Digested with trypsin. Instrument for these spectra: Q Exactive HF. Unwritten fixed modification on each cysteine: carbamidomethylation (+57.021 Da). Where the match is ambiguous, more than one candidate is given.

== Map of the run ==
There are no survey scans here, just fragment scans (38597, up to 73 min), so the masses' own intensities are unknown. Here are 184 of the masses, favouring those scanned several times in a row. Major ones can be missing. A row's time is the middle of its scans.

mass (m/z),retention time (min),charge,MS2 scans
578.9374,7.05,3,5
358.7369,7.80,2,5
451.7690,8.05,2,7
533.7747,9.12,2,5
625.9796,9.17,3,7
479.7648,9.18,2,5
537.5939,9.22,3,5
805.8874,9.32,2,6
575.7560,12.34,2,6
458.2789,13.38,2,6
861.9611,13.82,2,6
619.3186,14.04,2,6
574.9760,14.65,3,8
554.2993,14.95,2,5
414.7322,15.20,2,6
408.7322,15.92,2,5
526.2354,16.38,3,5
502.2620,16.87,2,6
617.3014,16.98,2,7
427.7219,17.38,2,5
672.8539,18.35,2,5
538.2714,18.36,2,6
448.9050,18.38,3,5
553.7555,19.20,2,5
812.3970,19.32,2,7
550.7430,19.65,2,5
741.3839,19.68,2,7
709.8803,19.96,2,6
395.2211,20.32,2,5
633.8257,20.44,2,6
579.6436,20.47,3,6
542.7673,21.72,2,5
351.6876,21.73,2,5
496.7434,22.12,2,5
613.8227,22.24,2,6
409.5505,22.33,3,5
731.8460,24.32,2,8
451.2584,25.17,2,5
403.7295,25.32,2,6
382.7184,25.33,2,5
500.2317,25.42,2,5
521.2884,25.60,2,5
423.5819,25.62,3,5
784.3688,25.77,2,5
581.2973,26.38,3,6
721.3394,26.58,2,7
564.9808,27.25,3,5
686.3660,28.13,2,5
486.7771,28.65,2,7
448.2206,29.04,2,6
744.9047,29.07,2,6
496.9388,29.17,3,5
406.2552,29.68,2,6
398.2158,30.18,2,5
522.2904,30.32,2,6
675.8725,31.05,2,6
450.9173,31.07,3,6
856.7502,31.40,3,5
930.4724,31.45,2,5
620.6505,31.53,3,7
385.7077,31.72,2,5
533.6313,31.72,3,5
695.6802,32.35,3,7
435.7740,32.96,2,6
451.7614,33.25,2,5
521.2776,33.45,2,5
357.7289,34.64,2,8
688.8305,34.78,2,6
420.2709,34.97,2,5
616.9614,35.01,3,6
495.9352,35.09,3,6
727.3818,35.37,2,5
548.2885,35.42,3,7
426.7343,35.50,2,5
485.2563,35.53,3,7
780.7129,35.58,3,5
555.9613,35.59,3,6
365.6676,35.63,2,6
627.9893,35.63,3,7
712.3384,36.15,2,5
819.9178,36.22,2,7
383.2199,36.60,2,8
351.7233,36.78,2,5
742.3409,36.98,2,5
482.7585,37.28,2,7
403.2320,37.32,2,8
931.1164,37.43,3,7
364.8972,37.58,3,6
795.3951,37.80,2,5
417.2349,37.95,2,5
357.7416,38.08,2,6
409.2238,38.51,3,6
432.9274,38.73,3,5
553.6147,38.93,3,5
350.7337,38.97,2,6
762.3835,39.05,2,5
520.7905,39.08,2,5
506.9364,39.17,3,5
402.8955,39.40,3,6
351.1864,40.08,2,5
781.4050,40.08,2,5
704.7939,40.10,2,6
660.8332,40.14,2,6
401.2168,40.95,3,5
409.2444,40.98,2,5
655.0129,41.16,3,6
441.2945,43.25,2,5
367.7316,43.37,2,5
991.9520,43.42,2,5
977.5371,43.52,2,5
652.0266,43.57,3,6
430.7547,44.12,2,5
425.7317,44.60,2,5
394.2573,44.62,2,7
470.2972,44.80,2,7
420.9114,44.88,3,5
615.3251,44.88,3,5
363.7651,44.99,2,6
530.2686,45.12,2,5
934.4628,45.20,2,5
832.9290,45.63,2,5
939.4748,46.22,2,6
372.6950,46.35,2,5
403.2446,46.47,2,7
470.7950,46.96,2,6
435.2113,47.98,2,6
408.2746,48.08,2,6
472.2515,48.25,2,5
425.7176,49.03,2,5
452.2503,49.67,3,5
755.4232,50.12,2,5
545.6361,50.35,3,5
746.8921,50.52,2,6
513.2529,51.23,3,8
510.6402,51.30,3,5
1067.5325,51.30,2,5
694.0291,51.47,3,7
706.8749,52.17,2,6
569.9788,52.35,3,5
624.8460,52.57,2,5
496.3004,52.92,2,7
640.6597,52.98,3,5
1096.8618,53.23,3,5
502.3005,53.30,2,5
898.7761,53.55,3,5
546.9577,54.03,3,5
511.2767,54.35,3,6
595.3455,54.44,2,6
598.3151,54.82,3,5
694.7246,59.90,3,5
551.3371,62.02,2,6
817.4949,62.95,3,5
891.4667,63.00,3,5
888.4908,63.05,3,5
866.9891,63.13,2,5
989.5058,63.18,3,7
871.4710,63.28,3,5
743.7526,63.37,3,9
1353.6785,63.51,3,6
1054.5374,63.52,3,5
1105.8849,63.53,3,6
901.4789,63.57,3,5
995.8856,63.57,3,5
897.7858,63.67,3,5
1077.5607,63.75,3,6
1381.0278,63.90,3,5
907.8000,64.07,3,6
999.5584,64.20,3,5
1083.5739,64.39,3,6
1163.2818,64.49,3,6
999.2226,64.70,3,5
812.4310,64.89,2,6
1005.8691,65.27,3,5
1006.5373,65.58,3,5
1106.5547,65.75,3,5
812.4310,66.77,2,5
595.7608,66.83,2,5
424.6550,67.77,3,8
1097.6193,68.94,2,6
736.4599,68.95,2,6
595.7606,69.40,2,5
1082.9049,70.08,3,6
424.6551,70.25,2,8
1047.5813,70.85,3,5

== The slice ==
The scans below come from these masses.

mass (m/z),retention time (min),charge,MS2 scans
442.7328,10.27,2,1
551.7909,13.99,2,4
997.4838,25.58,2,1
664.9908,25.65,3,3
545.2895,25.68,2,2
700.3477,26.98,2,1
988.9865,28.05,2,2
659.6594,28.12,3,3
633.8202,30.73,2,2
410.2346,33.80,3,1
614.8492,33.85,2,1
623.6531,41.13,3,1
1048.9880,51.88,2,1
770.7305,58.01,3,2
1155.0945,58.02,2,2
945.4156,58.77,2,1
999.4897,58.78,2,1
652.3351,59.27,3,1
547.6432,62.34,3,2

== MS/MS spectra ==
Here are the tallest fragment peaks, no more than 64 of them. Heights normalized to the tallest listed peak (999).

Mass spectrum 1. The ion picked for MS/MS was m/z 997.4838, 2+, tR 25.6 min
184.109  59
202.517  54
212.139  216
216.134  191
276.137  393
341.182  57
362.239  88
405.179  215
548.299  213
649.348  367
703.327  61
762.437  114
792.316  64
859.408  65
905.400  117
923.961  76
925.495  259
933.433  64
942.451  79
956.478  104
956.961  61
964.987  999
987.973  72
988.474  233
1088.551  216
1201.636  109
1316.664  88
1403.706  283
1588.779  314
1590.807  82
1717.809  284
Assigned peaks:
| m/z | ion |
|---|---|
| 362.239 | y3 +SKK |
| 548.299 | y5 +GE |
| 649.348 | y6 +T |
| 762.437 | y7 +I |
| 925.495 | y8 +Y |
| 1088.551 | y9 +Y |
| 1201.636 | y10 +I |
| 1316.664 | y11 +D |
| 1403.706 | y12 +S |
| 1588.779 | y14 +GQ |
| 1717.809 | y15 +E |
| 859.408 | y15++ |
| 276.137 | b2 +M(ox)K |
| 405.179 | b3 +E |
| 792.316 | b7 |
| 905.400 | b8 +I |
| 212.139 | b2-CH4SO |
| 341.182 | b3-CH4SO |
| 987.973 | precursor-H2O++ |
| 988.474 | precursor-NH3++ |
| 216.134 | SK internal |
Sequence: M(ox)KEGQSDIYYITGESKK as its M+1 isotope, secure, 99%

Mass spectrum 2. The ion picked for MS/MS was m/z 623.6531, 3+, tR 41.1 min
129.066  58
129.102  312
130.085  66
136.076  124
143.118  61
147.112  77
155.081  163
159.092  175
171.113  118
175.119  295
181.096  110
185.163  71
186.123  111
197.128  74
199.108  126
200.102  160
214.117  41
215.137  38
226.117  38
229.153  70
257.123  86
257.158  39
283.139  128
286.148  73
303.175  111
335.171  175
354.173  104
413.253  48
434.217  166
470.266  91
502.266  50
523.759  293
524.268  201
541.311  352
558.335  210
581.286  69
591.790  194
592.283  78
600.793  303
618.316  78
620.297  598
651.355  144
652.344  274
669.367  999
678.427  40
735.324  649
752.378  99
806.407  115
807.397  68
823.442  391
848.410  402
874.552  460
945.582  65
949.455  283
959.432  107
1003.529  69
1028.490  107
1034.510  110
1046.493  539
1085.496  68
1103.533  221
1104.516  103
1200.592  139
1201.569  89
Assigned peaks:
| m/z | ion |
|---|---|
| 175.119 | y1 +R |
| 303.175 | y2 +Q |
| 434.217 | y3 +M |
| 620.297 | y4 +W |
| 735.324 | y5 +D |
| 848.410 | y6 +L |
| 949.455 | y7 +T |
| 1046.493 | y8 +P |
| 523.759 | y8++ |
| 1103.533 | y9 +G |
| 1200.592 | y10 +P |
| 600.793 | y10++ |
| 186.123 | b2 +KG |
| 413.253 | b4 +VQ |
| 470.266 | b5 +G |
| 541.311 | b6 +A |
| 669.367 | b7 +Q |
| 823.442 | b9 +PG |
| 286.148 | y2-NH3 |
| 1028.490 | y8-H2O |
| 591.790 | y10-H2O++ |
| 592.283 | y10-NH3++ |
| 651.355 | b7-H2O |
| 652.344 | b7-NH3 |
| 806.407 | b9-NH3 |
| 1003.529 | b11-H2O |
| 502.266 | b11-H2O++ |
| 129.066 | GA internal |
| 155.081 | PG internal |
| 171.113 | PT-CO internal |
| 181.096 | PT-H2O internal |
| 197.128 | TL-H2O internal |
| 199.108 | PT internal |
| 200.102 | AQ internal |
| 215.137 | TL internal |
| 226.117 | QP internal |
| 257.123 | QGA internal |
| 283.139 | QPG internal |
| 159.092 | imm W |
Sequence: KGVQGAQPGPTLDWMQR, secure, 99%

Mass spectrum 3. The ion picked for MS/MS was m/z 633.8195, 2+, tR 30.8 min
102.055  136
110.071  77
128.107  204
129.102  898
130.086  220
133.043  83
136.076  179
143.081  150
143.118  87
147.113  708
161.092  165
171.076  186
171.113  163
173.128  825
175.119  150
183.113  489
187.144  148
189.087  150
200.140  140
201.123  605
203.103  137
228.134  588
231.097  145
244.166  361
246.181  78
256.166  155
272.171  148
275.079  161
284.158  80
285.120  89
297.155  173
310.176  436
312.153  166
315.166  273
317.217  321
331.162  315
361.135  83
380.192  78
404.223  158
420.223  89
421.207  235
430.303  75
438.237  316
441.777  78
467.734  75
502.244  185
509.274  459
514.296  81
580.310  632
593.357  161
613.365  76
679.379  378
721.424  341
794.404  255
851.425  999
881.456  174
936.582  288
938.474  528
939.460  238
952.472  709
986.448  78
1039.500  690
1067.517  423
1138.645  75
Assigned peaks:
| m/z | ion |
|---|---|
| 147.113 | y1 +K |
| 310.176 | y2 +Y |
| 438.237 | y3 +Q |
| 509.274 | y4 +A |
| 580.310 | y5 +A |
| 679.379 | y6 +V |
| 794.404 | y7 +D |
| 851.425 | y8 +G |
| 952.472 | y9 +T |
| 1039.500 | y10 +S |
| 228.134 | b3 +GGL |
| 315.166 | b4 +S |
| 129.102 | y1-H2O |
| 130.086 | y1-NH3 |
| 420.223 | y3-H2O |
| 421.207 | y3-NH3 |
| 467.734 | y9-H2O++ |
| 297.155 | b4-H2O |
| 939.460 | b11-H2O |
| 200.140 | a3 |
| 143.081 | AA internal |
| 143.118 | GL-CO internal |
| 161.092 | ST-CO internal |
| 171.076 | ST-H2O internal |
| 171.113 | GL internal |
| 173.128 | LS-CO internal |
| 183.113 | LS-H2O internal |
| 189.087 | ST internal |
| 201.123 | LS internal |
| 361.135 | STGD internal |
| 136.076 | imm Y |
Sequence: GGLSTGDVAAQYK, secure, 99%

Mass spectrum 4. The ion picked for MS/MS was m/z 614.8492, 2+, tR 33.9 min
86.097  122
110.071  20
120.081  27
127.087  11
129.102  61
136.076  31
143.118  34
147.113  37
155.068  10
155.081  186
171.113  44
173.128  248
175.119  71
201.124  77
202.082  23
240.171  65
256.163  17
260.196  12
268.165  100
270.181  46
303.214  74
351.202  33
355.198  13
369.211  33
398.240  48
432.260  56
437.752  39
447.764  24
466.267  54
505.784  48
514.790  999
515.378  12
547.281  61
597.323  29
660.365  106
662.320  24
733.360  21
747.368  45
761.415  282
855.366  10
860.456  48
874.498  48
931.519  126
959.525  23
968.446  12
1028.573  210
Assigned peaks:
| m/z | ion |
|---|---|
| 175.119 | y1 +R |
| 303.214 | y2 +K |
| 432.260 | y3 +E |
| 547.281 | y4 +D |
| 660.365 | y5 +I |
| 761.415 | y6 +T |
| 874.498 | y7 +L |
| 437.752 | y7++ |
| 931.519 | y8 +G |
| 466.267 | y8++ |
| 1028.573 | y9 +P |
| 514.790 | y9++ |
| 201.124 | b2 +SL |
| 355.198 | b4 +PG |
| 505.784 | y9-H2O++ |
| 173.128 | a2 |
| 270.181 | a3 |
| 127.087 | PG-CO internal |
| 143.118 | GL-CO internal |
| 155.081 | PG internal |
| 171.113 | GL internal |
| 268.165 | LPG internal |
| 369.211 | PGLT internal |
| 597.323 | PGLTID internal |
| 86.097 | imm L/I |
Sequence: SLPGLTIDEKR, uncertain, 50% / SLPGITIDEKR, uncertain, 50%
Leucine and isoleucine cannot be told apart here.

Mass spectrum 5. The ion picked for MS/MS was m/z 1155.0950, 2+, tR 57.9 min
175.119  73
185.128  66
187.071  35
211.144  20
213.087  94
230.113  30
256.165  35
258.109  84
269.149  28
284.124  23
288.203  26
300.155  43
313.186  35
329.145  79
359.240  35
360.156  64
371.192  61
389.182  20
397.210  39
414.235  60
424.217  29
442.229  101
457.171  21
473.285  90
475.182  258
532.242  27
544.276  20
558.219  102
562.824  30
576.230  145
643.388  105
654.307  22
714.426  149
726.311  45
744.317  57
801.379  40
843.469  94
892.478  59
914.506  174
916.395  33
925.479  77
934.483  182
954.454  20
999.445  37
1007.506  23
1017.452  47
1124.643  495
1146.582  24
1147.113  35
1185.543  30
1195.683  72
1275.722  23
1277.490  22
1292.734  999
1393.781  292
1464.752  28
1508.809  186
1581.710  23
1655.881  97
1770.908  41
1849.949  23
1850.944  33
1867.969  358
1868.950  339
Assigned peaks:
| m/z | ion |
|---|---|
| 175.119 | y1 +R |
| 288.203 | y2 +I |
| 359.240 | y3 +A |
| 473.285 | y4 +N |
| 643.388 | y6 +GI |
| 714.426 | y7 +A |
| 843.469 | y8 +E |
| 914.506 | y9 +A |
| 1124.643 | y11 +PI |
| 562.824 | y11++ |
| 1195.683 | y12 +A |
| 1292.734 | y13 +P |
| 1393.781 | y14 +T |
| 1508.809 | y15 +D |
| 1655.881 | y16 +F |
| 1770.908 | y17 +D |
| 1867.969 | y18 +P |
| 934.483 | y18++ |
| 185.128 | b2 +LA |
| 256.165 | b3 +A |
| 313.186 | b4 +G |
| 442.229 | b5 +E |
| 654.307 | b7 +PD |
| 801.379 | b8 +F |
| 1017.452 | b10 +DT |
| 1185.543 | b12 +PA |
| 1849.949 | y18-H2O |
| 1850.944 | y18-NH3 |
| 925.479 | y18-H2O++ |
| 424.217 | b5-H2O |
| 999.445 | b10-H2O |
| 414.235 | a5 |
| 1146.582 | precursor-NH3++ |
| 187.071 | GE internal |
| 211.144 | PI internal |
| 213.087 | PD internal |
| 258.109 | AGE internal |
| 284.124 | GEP internal |
| 329.145 | AAGE internal |
| 360.156 | PDF internal |
| 371.192 | EAGI internal |
| 475.182 | PDFD internal |
| 576.230 | PDFDT internal |
Sequence: LAAGEPDFDTPAPIAEAGINAIR, secure, 99%

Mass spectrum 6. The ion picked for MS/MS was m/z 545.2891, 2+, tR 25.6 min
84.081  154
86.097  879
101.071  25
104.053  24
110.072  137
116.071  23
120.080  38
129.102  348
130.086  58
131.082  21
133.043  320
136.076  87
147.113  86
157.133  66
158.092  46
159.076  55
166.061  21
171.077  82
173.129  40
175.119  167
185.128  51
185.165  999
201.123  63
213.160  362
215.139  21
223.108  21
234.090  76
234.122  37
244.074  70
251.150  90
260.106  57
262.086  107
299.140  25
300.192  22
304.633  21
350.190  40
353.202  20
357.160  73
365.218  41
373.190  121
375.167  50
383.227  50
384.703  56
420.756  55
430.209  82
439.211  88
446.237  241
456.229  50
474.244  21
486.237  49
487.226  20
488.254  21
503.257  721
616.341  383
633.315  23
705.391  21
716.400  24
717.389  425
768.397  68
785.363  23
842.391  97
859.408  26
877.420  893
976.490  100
Assigned peaks:
| m/z | ion |
|---|---|
| 175.119 | y1 +R |
| 446.237 | y4 +PSS |
| 503.257 | y5 +G |
| 616.341 | y6 +L |
| 717.389 | y7 +T |
| 877.420 | y8 +C |
| 439.211 | y8++ |
| 976.490 | y9 +V |
| 213.160 | b2 +IV |
| 373.190 | b3 +C |
| 158.092 | y1-NH3 |
| 350.190 | y7-H2O++ |
| 859.408 | y8-H2O |
| 430.209 | y8-H2O++ |
| 456.229 | b4-H2O |
| 185.165 | a2 |
| 215.139 | TL internal |
| 234.090 | CT-CO internal |
| 244.074 | CT-H2O internal |
| 260.106 | VC internal |
| 262.086 | CT internal |
| 357.160 | CTL-H2O internal |
| 375.167 | CTL internal |
| 86.097 | imm L/I |
| 133.043 | imm C(cam) |
Sequence: IVCTLGPSSR, secure, 99%

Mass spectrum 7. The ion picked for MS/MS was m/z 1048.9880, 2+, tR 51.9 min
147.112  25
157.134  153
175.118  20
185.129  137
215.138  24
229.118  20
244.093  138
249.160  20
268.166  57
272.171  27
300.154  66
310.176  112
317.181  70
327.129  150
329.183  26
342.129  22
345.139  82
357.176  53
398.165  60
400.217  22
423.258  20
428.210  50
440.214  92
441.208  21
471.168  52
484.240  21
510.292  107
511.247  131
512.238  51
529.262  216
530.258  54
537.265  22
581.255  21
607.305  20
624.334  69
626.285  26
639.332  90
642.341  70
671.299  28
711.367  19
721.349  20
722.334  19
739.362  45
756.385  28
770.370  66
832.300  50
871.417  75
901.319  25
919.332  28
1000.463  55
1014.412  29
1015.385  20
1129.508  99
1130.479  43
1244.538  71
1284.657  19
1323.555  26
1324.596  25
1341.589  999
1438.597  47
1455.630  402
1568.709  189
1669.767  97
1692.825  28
Assigned peaks:
| m/z | ion |
|---|---|
| 147.112 | y1 +K |
| 310.176 | y2 +Y |
| 423.258 | y3 +I |
| 510.292 | y4 +S |
| 639.332 | y5 +E |
| 770.370 | y6 +M |
| 871.417 | y7 +T |
| 1000.463 | y8 +E |
| 1129.508 | y9 +E |
| 1244.538 | y10 +D |
| 1341.589 | y11 +P |
| 671.299 | y11++ |
| 1455.630 | y12 +N |
| 1568.709 | y13 +L |
| 1669.767 | y14 +T |
| 185.129 | b2 +AI |
| 300.154 | b3 +D |
| 428.210 | b4 +Q |
| 529.262 | b5 +T |
| 642.341 | b6 +L |
| 756.385 | b7 +N |
| 1323.555 | y11-H2O |
| 1438.597 | y12-NH3 |
| 511.247 | b5-H2O |
| 512.238 | b5-NH3 |
| 624.334 | b6-H2O |
| 739.362 | b7-NH3 |
| 157.134 | a2 |
| 400.217 | a4 |
| 215.138 | TL internal |
| 229.118 | ID internal |
| 244.093 | DQ internal |
| 327.129 | NPD internal |
| 329.183 | TLN internal |
| 342.129 | PDE internal |
| 345.139 | DQT internal |
| 357.176 | IDQ internal |
| 440.214 | LNPD internal |
| 471.168 | PDEE internal |
Sequence: AIDQTLNPDEETMESIYK, secure, 99%

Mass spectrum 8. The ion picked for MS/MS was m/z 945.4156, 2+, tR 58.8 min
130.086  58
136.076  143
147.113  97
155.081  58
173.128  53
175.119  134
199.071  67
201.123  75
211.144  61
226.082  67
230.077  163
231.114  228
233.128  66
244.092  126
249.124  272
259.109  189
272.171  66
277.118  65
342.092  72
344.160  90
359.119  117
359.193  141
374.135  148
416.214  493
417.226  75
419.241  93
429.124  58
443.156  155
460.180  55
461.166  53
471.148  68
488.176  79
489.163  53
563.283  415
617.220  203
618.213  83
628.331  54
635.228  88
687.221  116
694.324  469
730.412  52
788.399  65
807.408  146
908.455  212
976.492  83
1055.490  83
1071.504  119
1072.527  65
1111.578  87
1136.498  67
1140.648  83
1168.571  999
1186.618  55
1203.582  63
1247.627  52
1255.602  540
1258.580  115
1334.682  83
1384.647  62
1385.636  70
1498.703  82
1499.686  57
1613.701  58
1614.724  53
Assigned peaks: no assignments
Sequence: unassigned

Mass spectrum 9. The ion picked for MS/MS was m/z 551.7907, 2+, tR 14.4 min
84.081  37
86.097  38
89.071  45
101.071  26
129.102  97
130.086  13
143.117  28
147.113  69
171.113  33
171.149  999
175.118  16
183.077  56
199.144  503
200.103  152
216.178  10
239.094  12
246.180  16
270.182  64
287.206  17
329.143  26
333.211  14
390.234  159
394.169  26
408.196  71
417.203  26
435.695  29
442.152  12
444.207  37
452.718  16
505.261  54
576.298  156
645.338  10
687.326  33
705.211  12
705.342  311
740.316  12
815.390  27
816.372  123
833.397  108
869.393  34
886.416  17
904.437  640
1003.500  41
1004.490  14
Assigned peaks:
| m/z | ion |
|---|---|
| 147.113 | y1 +K |
| 246.180 | y2 +V |
| 333.211 | y3 +S |
| 390.234 | y4 +G |
| 505.261 | y5 +D |
| 576.298 | y6 +A |
| 705.342 | y7 +E |
| 833.397 | y8 +Q |
| 417.203 | y8++ |
| 904.437 | y9 +A |
| 452.718 | y9++ |
| 1003.500 | y10 +V |
| 199.144 | b2 +VV |
| 270.182 | b3 +A |
| 129.102 | y1-H2O |
| 130.086 | y1-NH3 |
| 687.326 | y7-H2O |
| 815.390 | y8-H2O |
| 816.372 | y8-NH3 |
| 408.196 | y8-H2O++ |
| 886.416 | y9-H2O |
| 444.207 | y9-NH3++ |
| 171.149 | a2 |
| 143.117 | VA-CO internal |
| 171.113 | VA internal |
| 200.103 | AQ internal |
| 329.143 | AQE internal |
| 84.081 | imm K-NH3 |
| 101.071 | imm Q |
Sequence: VVAQEADGSVK, secure, 99%

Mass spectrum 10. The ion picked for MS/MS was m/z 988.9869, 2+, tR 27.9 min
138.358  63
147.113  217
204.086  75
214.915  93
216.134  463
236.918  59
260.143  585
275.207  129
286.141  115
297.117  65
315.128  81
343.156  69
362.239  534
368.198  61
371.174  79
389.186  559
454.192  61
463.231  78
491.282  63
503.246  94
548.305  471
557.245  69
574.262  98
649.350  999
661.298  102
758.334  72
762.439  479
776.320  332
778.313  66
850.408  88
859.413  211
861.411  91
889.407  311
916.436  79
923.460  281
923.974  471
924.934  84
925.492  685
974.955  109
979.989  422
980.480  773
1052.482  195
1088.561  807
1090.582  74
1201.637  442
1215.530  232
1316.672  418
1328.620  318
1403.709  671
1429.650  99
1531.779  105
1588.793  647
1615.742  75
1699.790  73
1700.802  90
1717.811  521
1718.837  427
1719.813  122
Assigned peaks:
| m/z | ion |
|---|---|
| 147.113 | y1 +K |
| 275.207 | y2 +K |
| 362.239 | y3 +S |
| 491.282 | y4 +E |
| 548.305 | y5 +G |
| 649.350 | y6 +T |
| 762.439 | y7 +I |
| 925.492 | y8 +Y |
| 1088.561 | y9 +Y |
| 1201.637 | y10 +I |
| 1316.672 | y11 +D |
| 1403.709 | y12 +S |
| 1531.779 | y13 +Q |
| 1588.793 | y14 +G |
| 1717.811 | y15 +E |
| 859.413 | y15++ |
| 923.460 | y16++ +K |
| 260.143 | b2 +MK |
| 389.186 | b3 +E |
| 574.262 | b5 +GQ |
| 661.298 | b6 +S |
| 776.320 | b7 +D |
| 889.407 | b8 +I |
| 1052.482 | b9 +Y |
| 1215.530 | b10 +Y |
| 1328.620 | b11 +I |
| 1429.650 | b12 +T |
| 1615.742 | b14 +GE |
| 1699.790 | y15-H2O |
| 1700.802 | y15-NH3 |
| 850.408 | y15-H2O++ |
| 371.174 | b3-H2O |
| 557.245 | b5-NH3 |
| 861.411 | a8 |
| 979.989 | precursor-H2O++ |
| 980.480 | precursor-NH3++ |
| 216.134 | SK internal |
| 297.117 | EGQ-H2O internal |
| 315.128 | EGQ internal |
Sequence: MKEGQSDIYYITGESKK, secure, 99%

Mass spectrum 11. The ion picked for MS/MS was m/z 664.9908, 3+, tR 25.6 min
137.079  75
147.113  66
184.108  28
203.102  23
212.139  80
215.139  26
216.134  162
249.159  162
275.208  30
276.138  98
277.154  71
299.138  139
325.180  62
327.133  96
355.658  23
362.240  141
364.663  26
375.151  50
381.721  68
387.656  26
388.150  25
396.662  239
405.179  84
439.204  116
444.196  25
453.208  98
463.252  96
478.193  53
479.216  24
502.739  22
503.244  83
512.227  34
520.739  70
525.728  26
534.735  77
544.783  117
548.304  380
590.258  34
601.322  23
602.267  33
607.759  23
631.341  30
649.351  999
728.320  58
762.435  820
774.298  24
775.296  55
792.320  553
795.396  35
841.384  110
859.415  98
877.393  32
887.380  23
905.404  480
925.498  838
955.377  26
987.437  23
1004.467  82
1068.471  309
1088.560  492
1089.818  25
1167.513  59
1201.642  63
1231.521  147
Compared with scan 10, the neutral mass is about 15.99 Da heavier. The peaks in common include scan 10's y3, y5, y6, y7, y8, y9, y10 and y15++. Shifted by that mass: scan 10's b2 to 276.138, b3 to 405.179, b5 to 590.258, b7 to 792.320, b8 to 905.404.
Assigned peaks:
| m/z | ion |
|---|---|
| 147.113 | y1 +K |
| 275.208 | y2 +K |
| 362.240 | y3 +S |
| 548.304 | y5 +GE |
| 649.351 | y6 +T |
| 325.180 | y6++ |
| 762.435 | y7 +I |
| 381.721 | y7++ |
| 925.498 | y8 +Y |
| 463.252 | y8++ |
| 1088.560 | y9 +Y |
| 544.783 | y9++ |
| 1201.642 | y10 +I |
| 601.322 | y10++ |
| 859.415 | y15++ |
| 276.138 | b2 +M(ox)K |
| 405.179 | b3 +E |
| 590.258 | b5 +GQ |
| 792.320 | b7 +SD |
| 396.662 | b7++ |
| 905.404 | b8 +I |
| 453.208 | b8++ |
| 1068.471 | b9 +Y |
| 534.735 | b9++ |
| 1231.521 | b10 +Y |
| 631.341 | y6-H2O |
| 212.139 | b2-CH4SO |
| 388.150 | b3-NH3 |
| 444.196 | b4-H2O |
| 728.320 | b7-CH4SO |
| 774.298 | b7-H2O |
| 775.296 | b7-NH3 |
| 387.656 | b7-H2O++ |
| 887.380 | b8-H2O |
| 1004.467 | b9-CH4SO |
| 525.728 | b9-H2O++ |
| 607.759 | b10-NH3++ |
| 215.139 | IT internal |
| 216.134 | SK internal |
| 249.159 | IY-CO internal |
| 277.154 | IY internal |
| 299.138 | YY-CO internal |
| 327.133 | YY internal |
| 375.151 | TGES internal |
| 479.216 | SDIY internal |
Sequence: M(ox)KEGQSDIYYITGESKK, secure, 99%

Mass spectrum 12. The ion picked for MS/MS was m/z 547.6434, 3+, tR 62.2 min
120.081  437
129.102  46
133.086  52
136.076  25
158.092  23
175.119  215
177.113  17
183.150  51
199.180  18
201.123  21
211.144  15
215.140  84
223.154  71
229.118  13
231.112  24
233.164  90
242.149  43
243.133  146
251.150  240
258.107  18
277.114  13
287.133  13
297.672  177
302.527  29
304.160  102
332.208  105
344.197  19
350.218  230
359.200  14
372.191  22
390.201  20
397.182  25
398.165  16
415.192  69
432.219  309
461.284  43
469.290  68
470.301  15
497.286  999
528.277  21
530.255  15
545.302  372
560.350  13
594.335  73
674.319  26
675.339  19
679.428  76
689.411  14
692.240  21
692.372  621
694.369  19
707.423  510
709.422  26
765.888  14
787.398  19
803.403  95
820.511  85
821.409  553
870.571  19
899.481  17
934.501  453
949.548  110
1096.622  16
Assigned peaks:
| m/z | ion |
|---|---|
| 175.119 | y1 +R |
| 304.160 | y2 +E |
| 432.219 | y3 +Q |
| 545.302 | y4 +L |
| 692.372 | y5 +F |
| 821.409 | y6 +E |
| 934.501 | y7 +L |
| 251.150 | b2 +HL |
| 350.218 | b3 +V |
| 497.286 | b4 +F |
| 594.335 | b5 +P |
| 297.672 | b5++ |
| 707.423 | b6 +L |
| 820.511 | b7 +L |
| 949.548 | b8 +E |
| 1096.622 | b9 +F |
| 158.092 | y1-NH3 |
| 287.133 | y2-NH3 |
| 415.192 | y3-NH3 |
| 528.277 | y4-NH3 |
| 675.339 | y5-NH3 |
| 803.403 | y6-H2O |
| 332.208 | b3-H2O |
| 689.411 | b6-H2O |
| 223.154 | a2 |
| 469.290 | a4 |
| 679.428 | a6 |
| 183.150 | PL-CO internal |
| 211.144 | PL internal |
| 215.140 | LE-CO internal |
| 242.149 | LQ internal |
| 243.133 | LE internal |
| 258.107 | QE internal |
| 344.197 | VFP internal |
| 372.191 | LEF-H2O internal |
| 390.201 | LEF internal |
| 120.081 | imm F |
Sequence: HLVFPLLEFLQER, secure, 99%

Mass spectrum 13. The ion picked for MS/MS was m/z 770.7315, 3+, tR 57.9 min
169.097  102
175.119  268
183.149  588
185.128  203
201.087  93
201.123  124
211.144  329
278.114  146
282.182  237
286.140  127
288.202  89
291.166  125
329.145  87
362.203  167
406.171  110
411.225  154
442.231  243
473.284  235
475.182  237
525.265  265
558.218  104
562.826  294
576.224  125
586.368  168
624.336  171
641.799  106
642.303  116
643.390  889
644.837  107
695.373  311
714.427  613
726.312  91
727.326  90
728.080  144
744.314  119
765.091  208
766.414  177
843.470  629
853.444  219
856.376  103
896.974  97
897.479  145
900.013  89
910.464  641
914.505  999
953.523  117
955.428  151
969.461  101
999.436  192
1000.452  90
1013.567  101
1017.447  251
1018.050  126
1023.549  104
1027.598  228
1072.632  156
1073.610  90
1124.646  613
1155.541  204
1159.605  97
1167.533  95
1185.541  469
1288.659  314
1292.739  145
Assigned peaks:
| m/z | ion |
|---|---|
| 175.119 | y1 +R |
| 288.202 | y2 +I |
| 473.284 | y4 +NA |
| 586.368 | y5 +I |
| 643.390 | y6 +G |
| 714.427 | y7 +A |
| 843.470 | y8 +E |
| 914.505 | y9 +A |
| 1027.598 | y10 +I |
| 1124.646 | y11 +P |
| 562.826 | y11++ |
| 1292.739 | y13 +PA |
| 185.128 | b2 +LA |
| 442.231 | b5 +AGE |
| 1017.447 | b10 |
| 1185.541 | b12 +PA |
| 897.479 | y9-NH3 |
| 999.436 | b10-H2O |
| 1167.533 | b12-H2O |
| 169.097 | PA internal |
| 183.149 | PI-CO internal |
| 201.087 | AE internal |
| 211.144 | PI internal |
| 282.182 | API internal |
| 329.145 | AAGE internal |
| 411.225 | PIAE internal |
| 475.182 | PDFD internal |
Sequence: LAAGEPDFDTPAPIAEAGINAIR as its M+1 isotope, secure, 99%

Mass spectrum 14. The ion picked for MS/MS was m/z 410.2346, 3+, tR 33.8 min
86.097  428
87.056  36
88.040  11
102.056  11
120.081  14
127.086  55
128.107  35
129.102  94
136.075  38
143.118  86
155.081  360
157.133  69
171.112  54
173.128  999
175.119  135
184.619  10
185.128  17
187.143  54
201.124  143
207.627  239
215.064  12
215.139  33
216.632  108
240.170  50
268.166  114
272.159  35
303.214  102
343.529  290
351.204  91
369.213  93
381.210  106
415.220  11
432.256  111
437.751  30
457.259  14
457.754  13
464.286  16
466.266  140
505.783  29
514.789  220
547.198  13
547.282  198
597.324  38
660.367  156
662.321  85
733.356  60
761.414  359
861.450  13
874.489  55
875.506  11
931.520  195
Assigned peaks:
| m/z | ion |
|---|---|
| 175.119 | y1 +R |
| 303.214 | y2 +K |
| 432.256 | y3 +E |
| 216.632 | y3++ |
| 547.282 | y4 +D |
| 660.367 | y5 +I |
| 761.414 | y6 +T |
| 381.210 | y6++ |
| 437.751 | y7++ +L |
| 931.520 | y8 +G |
| 466.266 | y8++ |
| 514.789 | y9++ +P |
| 343.529 | y9+++ |
| 201.124 | b2 +SL |
| 207.627 | y3-H2O++ |
| 457.259 | y8-H2O++ |
| 457.754 | y8-NH3++ |
| 505.783 | y9-H2O++ |
| 173.128 | a2 |
| 127.086 | PG-CO internal |
| 143.118 | GL-CO internal |
| 155.081 | PG internal |
| 171.112 | GL internal |
| 187.143 | LT-CO internal |
| 215.139 | LT internal |
| 268.166 | LPG internal |
| 272.159 | GLT internal |
| 369.213 | PGLT internal |
| 597.324 | PGLTID internal |
| 86.097 | imm L/I |
| 88.040 | imm D |
| 102.056 | imm E |
Sequence: SLPGLTIDEKR, uncertain, 50% / SLPGITIDEKR, uncertain, 50%
Leucine and isoleucine cannot be told apart here.

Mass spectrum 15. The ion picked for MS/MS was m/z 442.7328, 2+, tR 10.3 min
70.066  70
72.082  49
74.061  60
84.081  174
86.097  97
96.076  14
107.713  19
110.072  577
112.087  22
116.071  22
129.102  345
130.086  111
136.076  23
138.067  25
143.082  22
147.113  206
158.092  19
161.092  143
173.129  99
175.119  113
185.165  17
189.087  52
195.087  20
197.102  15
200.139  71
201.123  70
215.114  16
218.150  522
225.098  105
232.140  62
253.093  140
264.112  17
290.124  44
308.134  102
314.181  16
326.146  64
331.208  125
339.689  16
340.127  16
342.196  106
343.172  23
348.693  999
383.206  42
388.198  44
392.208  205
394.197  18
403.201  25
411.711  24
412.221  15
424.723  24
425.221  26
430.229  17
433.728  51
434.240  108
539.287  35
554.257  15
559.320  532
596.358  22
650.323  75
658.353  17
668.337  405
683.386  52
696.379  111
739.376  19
Assigned peaks:
| m/z | ion |
|---|---|
| 175.119 | y1 +R |
| 232.140 | y2 +G |
| 331.208 | y3 +V |
| 559.320 | y5 +DI |
| 696.379 | y6 +H |
| 348.693 | y6++ |
| 392.208 | y7++ +S |
| 189.087 | b2 +TS |
| 326.146 | b3 +H |
| 554.257 | b5 +DI |
| 158.092 | y1-NH3 |
| 215.114 | y2-NH3 |
| 314.181 | y3-NH3 |
| 339.689 | y6-H2O++ |
| 383.206 | y7-H2O++ |
| 308.134 | b3-H2O |
| 74.061 | a1 |
| 161.092 | a2 |
| 433.728 | precursor-H2O++ |
| 197.102 | SH-CO internal |
| 225.098 | SH internal |
| 253.093 | HD internal |
| 340.127 | SHD internal |
| 72.082 | imm V |
| 86.097 | imm L/I |
| 110.072 | imm H |
| 112.087 | imm R-NH3 |
Sequence: TSHDIVGR, probable, 85%

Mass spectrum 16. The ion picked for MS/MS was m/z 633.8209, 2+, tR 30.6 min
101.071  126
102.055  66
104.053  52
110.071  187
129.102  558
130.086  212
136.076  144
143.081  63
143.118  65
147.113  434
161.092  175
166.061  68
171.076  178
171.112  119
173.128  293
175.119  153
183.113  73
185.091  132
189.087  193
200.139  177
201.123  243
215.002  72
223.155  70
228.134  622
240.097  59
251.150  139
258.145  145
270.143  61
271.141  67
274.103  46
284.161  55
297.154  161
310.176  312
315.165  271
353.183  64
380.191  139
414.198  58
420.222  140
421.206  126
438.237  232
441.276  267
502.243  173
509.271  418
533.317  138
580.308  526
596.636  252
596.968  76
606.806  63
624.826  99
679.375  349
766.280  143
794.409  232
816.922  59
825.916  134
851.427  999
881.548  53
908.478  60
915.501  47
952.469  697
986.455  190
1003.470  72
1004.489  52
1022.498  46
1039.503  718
The same precursor as scan 3 and at about the same time. Shared peaks include that scan's y3, y4, y5, y6, y7, y8, y9 and y10.
Assigned peaks:
| m/z | ion |
|---|---|
| 147.113 | y1 +K |
| 310.176 | y2 +Y |
| 438.237 | y3 +Q |
| 509.271 | y4 +A |
| 580.308 | y5 +A |
| 679.375 | y6 +V |
| 794.409 | y7 +D |
| 851.427 | y8 +G |
| 952.469 | y9 +T |
| 1039.503 | y10 +S |
| 228.134 | b3 +GGL |
| 315.165 | b4 +S |
| 129.102 | y1-H2O |
| 130.086 | y1-NH3 |
| 420.222 | y3-H2O |
| 421.206 | y3-NH3 |
| 297.154 | b4-H2O |
| 200.139 | a3 |
| 143.081 | AA internal |
| 143.118 | GL-CO internal |
| 161.092 | ST-CO internal |
| 171.076 | ST-H2O internal |
| 171.112 | GL internal |
| 173.128 | LS-CO internal |
| 183.113 | LS-H2O internal |
| 189.087 | ST internal |
| 201.123 | LS internal |
| 258.145 | GLS internal |
| 271.141 | AAQ internal |
| 274.103 | TGD internal |
| 101.071 | imm Q |
| 136.076 | imm Y |
Sequence: GGLSTGDVAAQYK, secure, 99%

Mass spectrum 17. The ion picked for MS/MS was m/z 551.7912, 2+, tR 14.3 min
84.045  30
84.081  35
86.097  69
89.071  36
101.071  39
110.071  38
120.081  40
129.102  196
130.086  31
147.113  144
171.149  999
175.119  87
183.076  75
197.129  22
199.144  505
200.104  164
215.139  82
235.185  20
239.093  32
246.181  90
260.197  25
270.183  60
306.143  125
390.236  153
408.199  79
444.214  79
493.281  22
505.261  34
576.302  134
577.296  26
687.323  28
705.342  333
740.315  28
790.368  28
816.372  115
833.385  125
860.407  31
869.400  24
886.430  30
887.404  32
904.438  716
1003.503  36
The same precursor as scan 9 and at about the same time. The peaks in common include that scan's y1, y2, y4, y5, y6, y7, y9 and y10.
Assigned peaks:
| m/z | ion |
|---|---|
| 147.113 | y1 +K |
| 246.181 | y2 +V |
| 390.236 | y4 +GS |
| 505.261 | y5 +D |
| 576.302 | y6 +A |
| 705.342 | y7 +E |
| 904.438 | y9 +AQ |
| 1003.503 | y10 +V |
| 199.144 | b2 +VV |
| 270.183 | b3 +A |
| 129.102 | y1-H2O |
| 130.086 | y1-NH3 |
| 687.323 | y7-H2O |
| 816.372 | y8-NH3 |
| 408.199 | y8-H2O++ |
| 886.430 | y9-H2O |
| 887.404 | y9-NH3 |
| 444.214 | y9-NH3++ |
| 171.149 | a2 |
| 200.104 | AQ internal |
| 84.045 | imm E-H2O |
| 84.081 | imm K-NH3 |
| 101.071 | imm Q |
Sequence: VVAQEADGSVK, secure, 99%

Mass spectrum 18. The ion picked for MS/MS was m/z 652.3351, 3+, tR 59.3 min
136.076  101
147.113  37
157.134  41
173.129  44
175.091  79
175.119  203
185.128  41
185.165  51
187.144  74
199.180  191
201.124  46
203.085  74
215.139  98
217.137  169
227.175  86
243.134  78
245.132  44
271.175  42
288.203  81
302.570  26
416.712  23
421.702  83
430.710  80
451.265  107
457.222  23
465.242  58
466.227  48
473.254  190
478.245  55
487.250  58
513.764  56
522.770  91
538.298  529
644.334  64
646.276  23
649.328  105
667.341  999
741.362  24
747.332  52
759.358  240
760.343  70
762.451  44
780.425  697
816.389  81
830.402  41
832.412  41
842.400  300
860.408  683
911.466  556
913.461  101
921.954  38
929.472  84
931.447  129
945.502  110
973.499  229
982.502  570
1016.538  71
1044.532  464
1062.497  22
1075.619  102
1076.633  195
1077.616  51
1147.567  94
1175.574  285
Assigned peaks:
| m/z | ion |
|---|---|
| 175.119 | y1 +R |
| 288.203 | y2 +L |
| 451.265 | y3 +Y |
| 911.466 | y7 |
| 982.502 | y8 +A |
| 215.139 | b2 +LT |
| 759.358 | b7 |
| 860.408 | b8 +T |
| 430.710 | b8++ |
| 973.499 | b9 +I |
| 487.250 | b9++ |
| 1044.532 | b10 +A |
| 522.770 | b10++ |
| 271.175 | y2-NH3 |
| 842.400 | b8-H2O |
| 421.702 | b8-H2O++ |
| 478.245 | b9-H2O++ |
| 513.764 | b10-H2O++ |
| 187.144 | a2 |
| 832.412 | a8 |
| 945.502 | a9 |
| 1016.538 | a10 |
| 157.134 | IA-CO internal |
| 185.128 | IA internal |
| 243.134 | IE internal |
| 136.076 | imm Y |
Sequence: LTGRSDETIAM(ox)IEAYLR, secure, 98%

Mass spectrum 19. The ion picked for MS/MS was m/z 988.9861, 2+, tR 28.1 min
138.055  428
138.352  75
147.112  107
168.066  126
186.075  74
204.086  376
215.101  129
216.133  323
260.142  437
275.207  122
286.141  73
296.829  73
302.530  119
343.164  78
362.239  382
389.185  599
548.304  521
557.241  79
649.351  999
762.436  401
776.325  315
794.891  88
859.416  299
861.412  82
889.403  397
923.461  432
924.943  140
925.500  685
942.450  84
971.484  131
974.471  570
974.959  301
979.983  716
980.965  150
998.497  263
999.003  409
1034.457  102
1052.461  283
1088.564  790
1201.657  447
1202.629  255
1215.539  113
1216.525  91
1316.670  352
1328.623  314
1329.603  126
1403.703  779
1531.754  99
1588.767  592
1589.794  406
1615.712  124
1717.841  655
The same precursor as scan 10 and at about the same time. Recurring here: scan 10's y10, y11, y12, y13, y14, y15, y15++ and y16++.
Assigned peaks:
| m/z | ion |
|---|---|
| 147.112 | y1 +K |
| 275.207 | y2 +K |
| 362.239 | y3 +S |
| 548.304 | y5 +GE |
| 649.351 | y6 +T |
| 762.436 | y7 +I |
| 925.500 | y8 +Y |
| 1088.564 | y9 +Y |
| 1201.657 | y10 +I |
| 1316.670 | y11 +D |
| 1403.703 | y12 +S |
| 1531.754 | y13 +Q |
| 1588.767 | y14 +G |
| 794.891 | y14++ |
| 1717.841 | y15 +E |
| 859.416 | y15++ |
| 923.461 | y16++ +K |
| 260.142 | b2 +MK |
| 389.185 | b3 +E |
| 776.325 | b7 |
| 889.403 | b8 +I |
| 1052.461 | b9 +Y |
| 1215.539 | b10 +Y |
| 1328.623 | b11 +I |
| 1615.712 | b14 +TGE |
| 557.241 | b5-NH3 |
| 1034.457 | b9-H2O |
| 861.412 | a8 |
| 979.983 | precursor-H2O++ |
| 216.133 | SK internal |
Sequence: MKEGQSDIYYITGESKK, secure, 99%

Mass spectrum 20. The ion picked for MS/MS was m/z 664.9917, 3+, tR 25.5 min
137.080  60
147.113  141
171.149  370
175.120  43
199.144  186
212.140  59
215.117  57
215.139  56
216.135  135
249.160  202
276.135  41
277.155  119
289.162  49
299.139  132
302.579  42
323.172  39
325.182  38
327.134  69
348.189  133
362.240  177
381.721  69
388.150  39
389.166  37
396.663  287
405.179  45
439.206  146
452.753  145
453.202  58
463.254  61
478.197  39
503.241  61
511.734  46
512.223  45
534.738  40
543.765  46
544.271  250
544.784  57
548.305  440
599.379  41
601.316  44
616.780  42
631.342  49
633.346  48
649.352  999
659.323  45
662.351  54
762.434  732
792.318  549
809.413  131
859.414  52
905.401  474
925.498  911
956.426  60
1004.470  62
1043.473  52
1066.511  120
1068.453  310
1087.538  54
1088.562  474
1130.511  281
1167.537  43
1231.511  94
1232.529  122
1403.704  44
Same precursor as scan 11 and at about the same time. Shared peaks include scan 11's y6++, y7, y7++, y8, y8++, y9, y9++ and y15++.
Assigned peaks:
| m/z | ion |
|---|---|
| 147.113 | y1 +K |
| 362.240 | y3 +SK |
| 548.305 | y5 +GE |
| 649.352 | y6 +T |
| 325.182 | y6++ |
| 762.434 | y7 +I |
| 381.721 | y7++ |
| 925.498 | y8 +Y |
| 463.254 | y8++ |
| 1088.562 | y9 +Y |
| 544.784 | y9++ |
| 1403.704 | y12 +SDI |
| 859.414 | y15++ +EGQ |
| 276.135 | b2 +M(ox)K |
| 405.179 | b3 +E |
| 792.318 | b7 |
| 396.663 | b7++ |
| 905.401 | b8 +I |
| 453.202 | b8++ |
| 1068.453 | b9 +Y |
| 534.738 | b9++ |
| 631.342 | y6-H2O |
| 212.140 | b2-CH4SO |
| 388.150 | b3-NH3 |
| 1004.470 | b9-CH4SO |
| 1167.537 | b10-CH4SO |
| 659.323 | precursor-NH3+++ |
| 215.139 | IT internal |
| 216.135 | SK internal |
| 249.160 | IY-CO internal |
| 277.155 | IY internal |
| 299.139 | YY-CO internal |
| 327.134 | YY internal |
Sequence: M(ox)KEGQSDIYYITGESKK, secure, 99%

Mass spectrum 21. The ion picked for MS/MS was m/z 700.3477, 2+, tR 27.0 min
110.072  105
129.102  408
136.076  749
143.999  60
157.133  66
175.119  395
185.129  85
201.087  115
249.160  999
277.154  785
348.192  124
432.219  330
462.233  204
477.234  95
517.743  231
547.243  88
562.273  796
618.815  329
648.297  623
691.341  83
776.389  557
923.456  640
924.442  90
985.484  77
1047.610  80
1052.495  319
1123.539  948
Assigned peaks:
| m/z | ion |
|---|---|
| 175.119 | y1 +R |
| 432.219 | y3 +QE |
| 547.243 | y4 +D |
| 648.297 | y5 +T |
| 776.389 | y6 +K |
| 923.456 | y7 +F |
| 462.233 | y7++ |
| 1052.495 | y8 +E |
| 1123.539 | y9 +A |
| 562.273 | y9++ |
| 618.815 | y10++ +L |
| 277.154 | b2 +YL |
| 348.192 | b3 +A |
| 477.234 | b4 +E |
| 517.743 | y8-H2O++ |
| 249.160 | a2 |
| 691.341 | precursor-H2O++ |
| 157.133 | LA-CO internal |
| 185.129 | LA internal |
| 201.087 | AE internal |
| 136.076 | imm Y |
Sequence: YLAEFKTDQER, secure, 99%

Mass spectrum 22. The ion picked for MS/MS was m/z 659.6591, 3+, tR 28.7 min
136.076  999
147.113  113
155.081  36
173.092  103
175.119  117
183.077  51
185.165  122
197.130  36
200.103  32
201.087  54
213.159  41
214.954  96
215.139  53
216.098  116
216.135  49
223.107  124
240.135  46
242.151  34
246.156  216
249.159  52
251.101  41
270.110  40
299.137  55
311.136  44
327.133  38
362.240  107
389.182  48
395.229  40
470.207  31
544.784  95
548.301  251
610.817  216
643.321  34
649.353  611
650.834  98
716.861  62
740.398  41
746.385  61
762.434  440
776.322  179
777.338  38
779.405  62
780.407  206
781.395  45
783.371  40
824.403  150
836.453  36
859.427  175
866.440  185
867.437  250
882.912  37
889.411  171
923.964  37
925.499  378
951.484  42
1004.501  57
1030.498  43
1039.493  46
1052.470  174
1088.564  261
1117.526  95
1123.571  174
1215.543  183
The same neutral mass as scan 19, in a different charge state. Recurring here: that scan's y1, y3, y5, y6, y7, y8, y9 and y15++.
Assigned peaks:
| m/z | ion |
|---|---|
| 147.113 | y1 +K |
| 362.240 | y3 +SK |
| 548.301 | y5 +GE |
| 649.353 | y6 +T |
| 762.434 | y7 +I |
| 925.499 | y8 +Y |
| 1088.564 | y9 +Y |
| 544.784 | y9++ |
| 859.427 | y15++ |
| 389.182 | b3 +MKE |
| 776.322 | b7 |
| 889.411 | b8 +I |
| 1052.470 | b9 +Y |
| 1215.543 | b10 +Y |
| 197.130 | IT-H2O internal |
| 215.139 | IT internal |
| 216.098 | QS internal |
| 216.135 | SK internal |
| 299.137 | YY-CO internal |
| 327.133 | YY internal |
| 136.076 | imm Y |
Sequence: MKEGQSDIYYITGESKK, secure, 99%

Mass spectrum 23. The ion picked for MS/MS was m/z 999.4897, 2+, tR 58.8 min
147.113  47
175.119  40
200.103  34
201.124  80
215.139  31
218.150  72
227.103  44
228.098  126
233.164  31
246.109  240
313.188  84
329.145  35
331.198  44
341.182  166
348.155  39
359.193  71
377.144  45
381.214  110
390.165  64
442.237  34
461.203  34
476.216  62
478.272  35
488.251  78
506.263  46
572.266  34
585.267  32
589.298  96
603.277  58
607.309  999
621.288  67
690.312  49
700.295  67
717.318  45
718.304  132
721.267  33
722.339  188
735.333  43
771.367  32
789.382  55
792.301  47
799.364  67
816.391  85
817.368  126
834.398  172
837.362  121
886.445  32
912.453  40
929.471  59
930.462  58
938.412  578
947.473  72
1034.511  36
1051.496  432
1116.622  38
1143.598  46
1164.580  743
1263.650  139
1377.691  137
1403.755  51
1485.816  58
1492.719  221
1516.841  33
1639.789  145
Assigned peaks:
| m/z | ion |
|---|---|
| 147.113 | y1 +K |
| 218.150 | y2 +A |
| 381.214 | y3 +Y |
| 607.309 | y5 +PE |
| 722.339 | y6 +D |
| 837.362 | y7 +D |
| 938.412 | y8 +T |
| 1051.496 | y9 +I |
| 1164.580 | y10 +L |
| 1263.650 | y11 +V |
| 1377.691 | y12 +N |
| 1492.719 | y13 +D |
| 1639.789 | y14 +F |
| 246.109 | b3 +SGT |
| 359.193 | b4 +L |
| 506.263 | b5 +F |
| 621.288 | b6 +D |
| 735.333 | b7 +N |
| 834.398 | b8 +V |
| 201.124 | y2-NH3 |
| 589.298 | y5-H2O |
| 228.098 | b3-H2O |
| 341.182 | b4-H2O |
| 488.251 | b5-H2O |
| 603.277 | b6-H2O |
| 717.318 | b7-H2O |
| 718.304 | b7-NH3 |
| 816.391 | b8-H2O |
| 817.368 | b8-NH3 |
| 929.471 | b9-H2O |
| 930.462 | b9-NH3 |
| 1143.598 | b11-H2O |
| 331.198 | a4 |
| 215.139 | TL internal |
| 227.103 | PE internal |
| 329.145 | DNV internal |
| 377.144 | FDN internal |
| 390.165 | PEY internal |
| 461.203 | PEYA internal |
| 476.216 | FDNV internal |
Sequence: SGTLFDNVLITDDPEYAK, secure, 99%

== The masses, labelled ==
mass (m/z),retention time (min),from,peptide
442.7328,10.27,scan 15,TSHDIVGR
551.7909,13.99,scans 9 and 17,VVAQEADGSVK
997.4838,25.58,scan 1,M(ox)KEGQSDIYYITGESKK as its M+1 isotope
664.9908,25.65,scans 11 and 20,M(ox)KEGQSDIYYITGESKK
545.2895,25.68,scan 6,IVCTLGPSSR
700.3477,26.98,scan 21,YLAEFKTDQER
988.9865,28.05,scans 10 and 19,MKEGQSDIYYITGESKK
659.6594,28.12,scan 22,MKEGQSDIYYITGESKK
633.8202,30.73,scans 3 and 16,GGLSTGDVAAQYK
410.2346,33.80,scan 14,SLPGLTIDEKR (I or L uncertain)
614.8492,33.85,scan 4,SLPGLTIDEKR (I or L uncertain)
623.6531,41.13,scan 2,KGVQGAQPGPTLDWMQR
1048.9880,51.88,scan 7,AIDQTLNPDEETMESIYK
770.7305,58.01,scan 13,LAAGEPDFDTPAPIAEAGINAIR as its M+1 isotope
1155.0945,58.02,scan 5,LAAGEPDFDTPAPIAEAGINAIR
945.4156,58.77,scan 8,unknown
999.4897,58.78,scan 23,SGTLFDNVLITDDPEYAK
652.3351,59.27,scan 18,LTGRSDETIAM(ox)IEAYLR
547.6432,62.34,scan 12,HLVFPLLEFLQER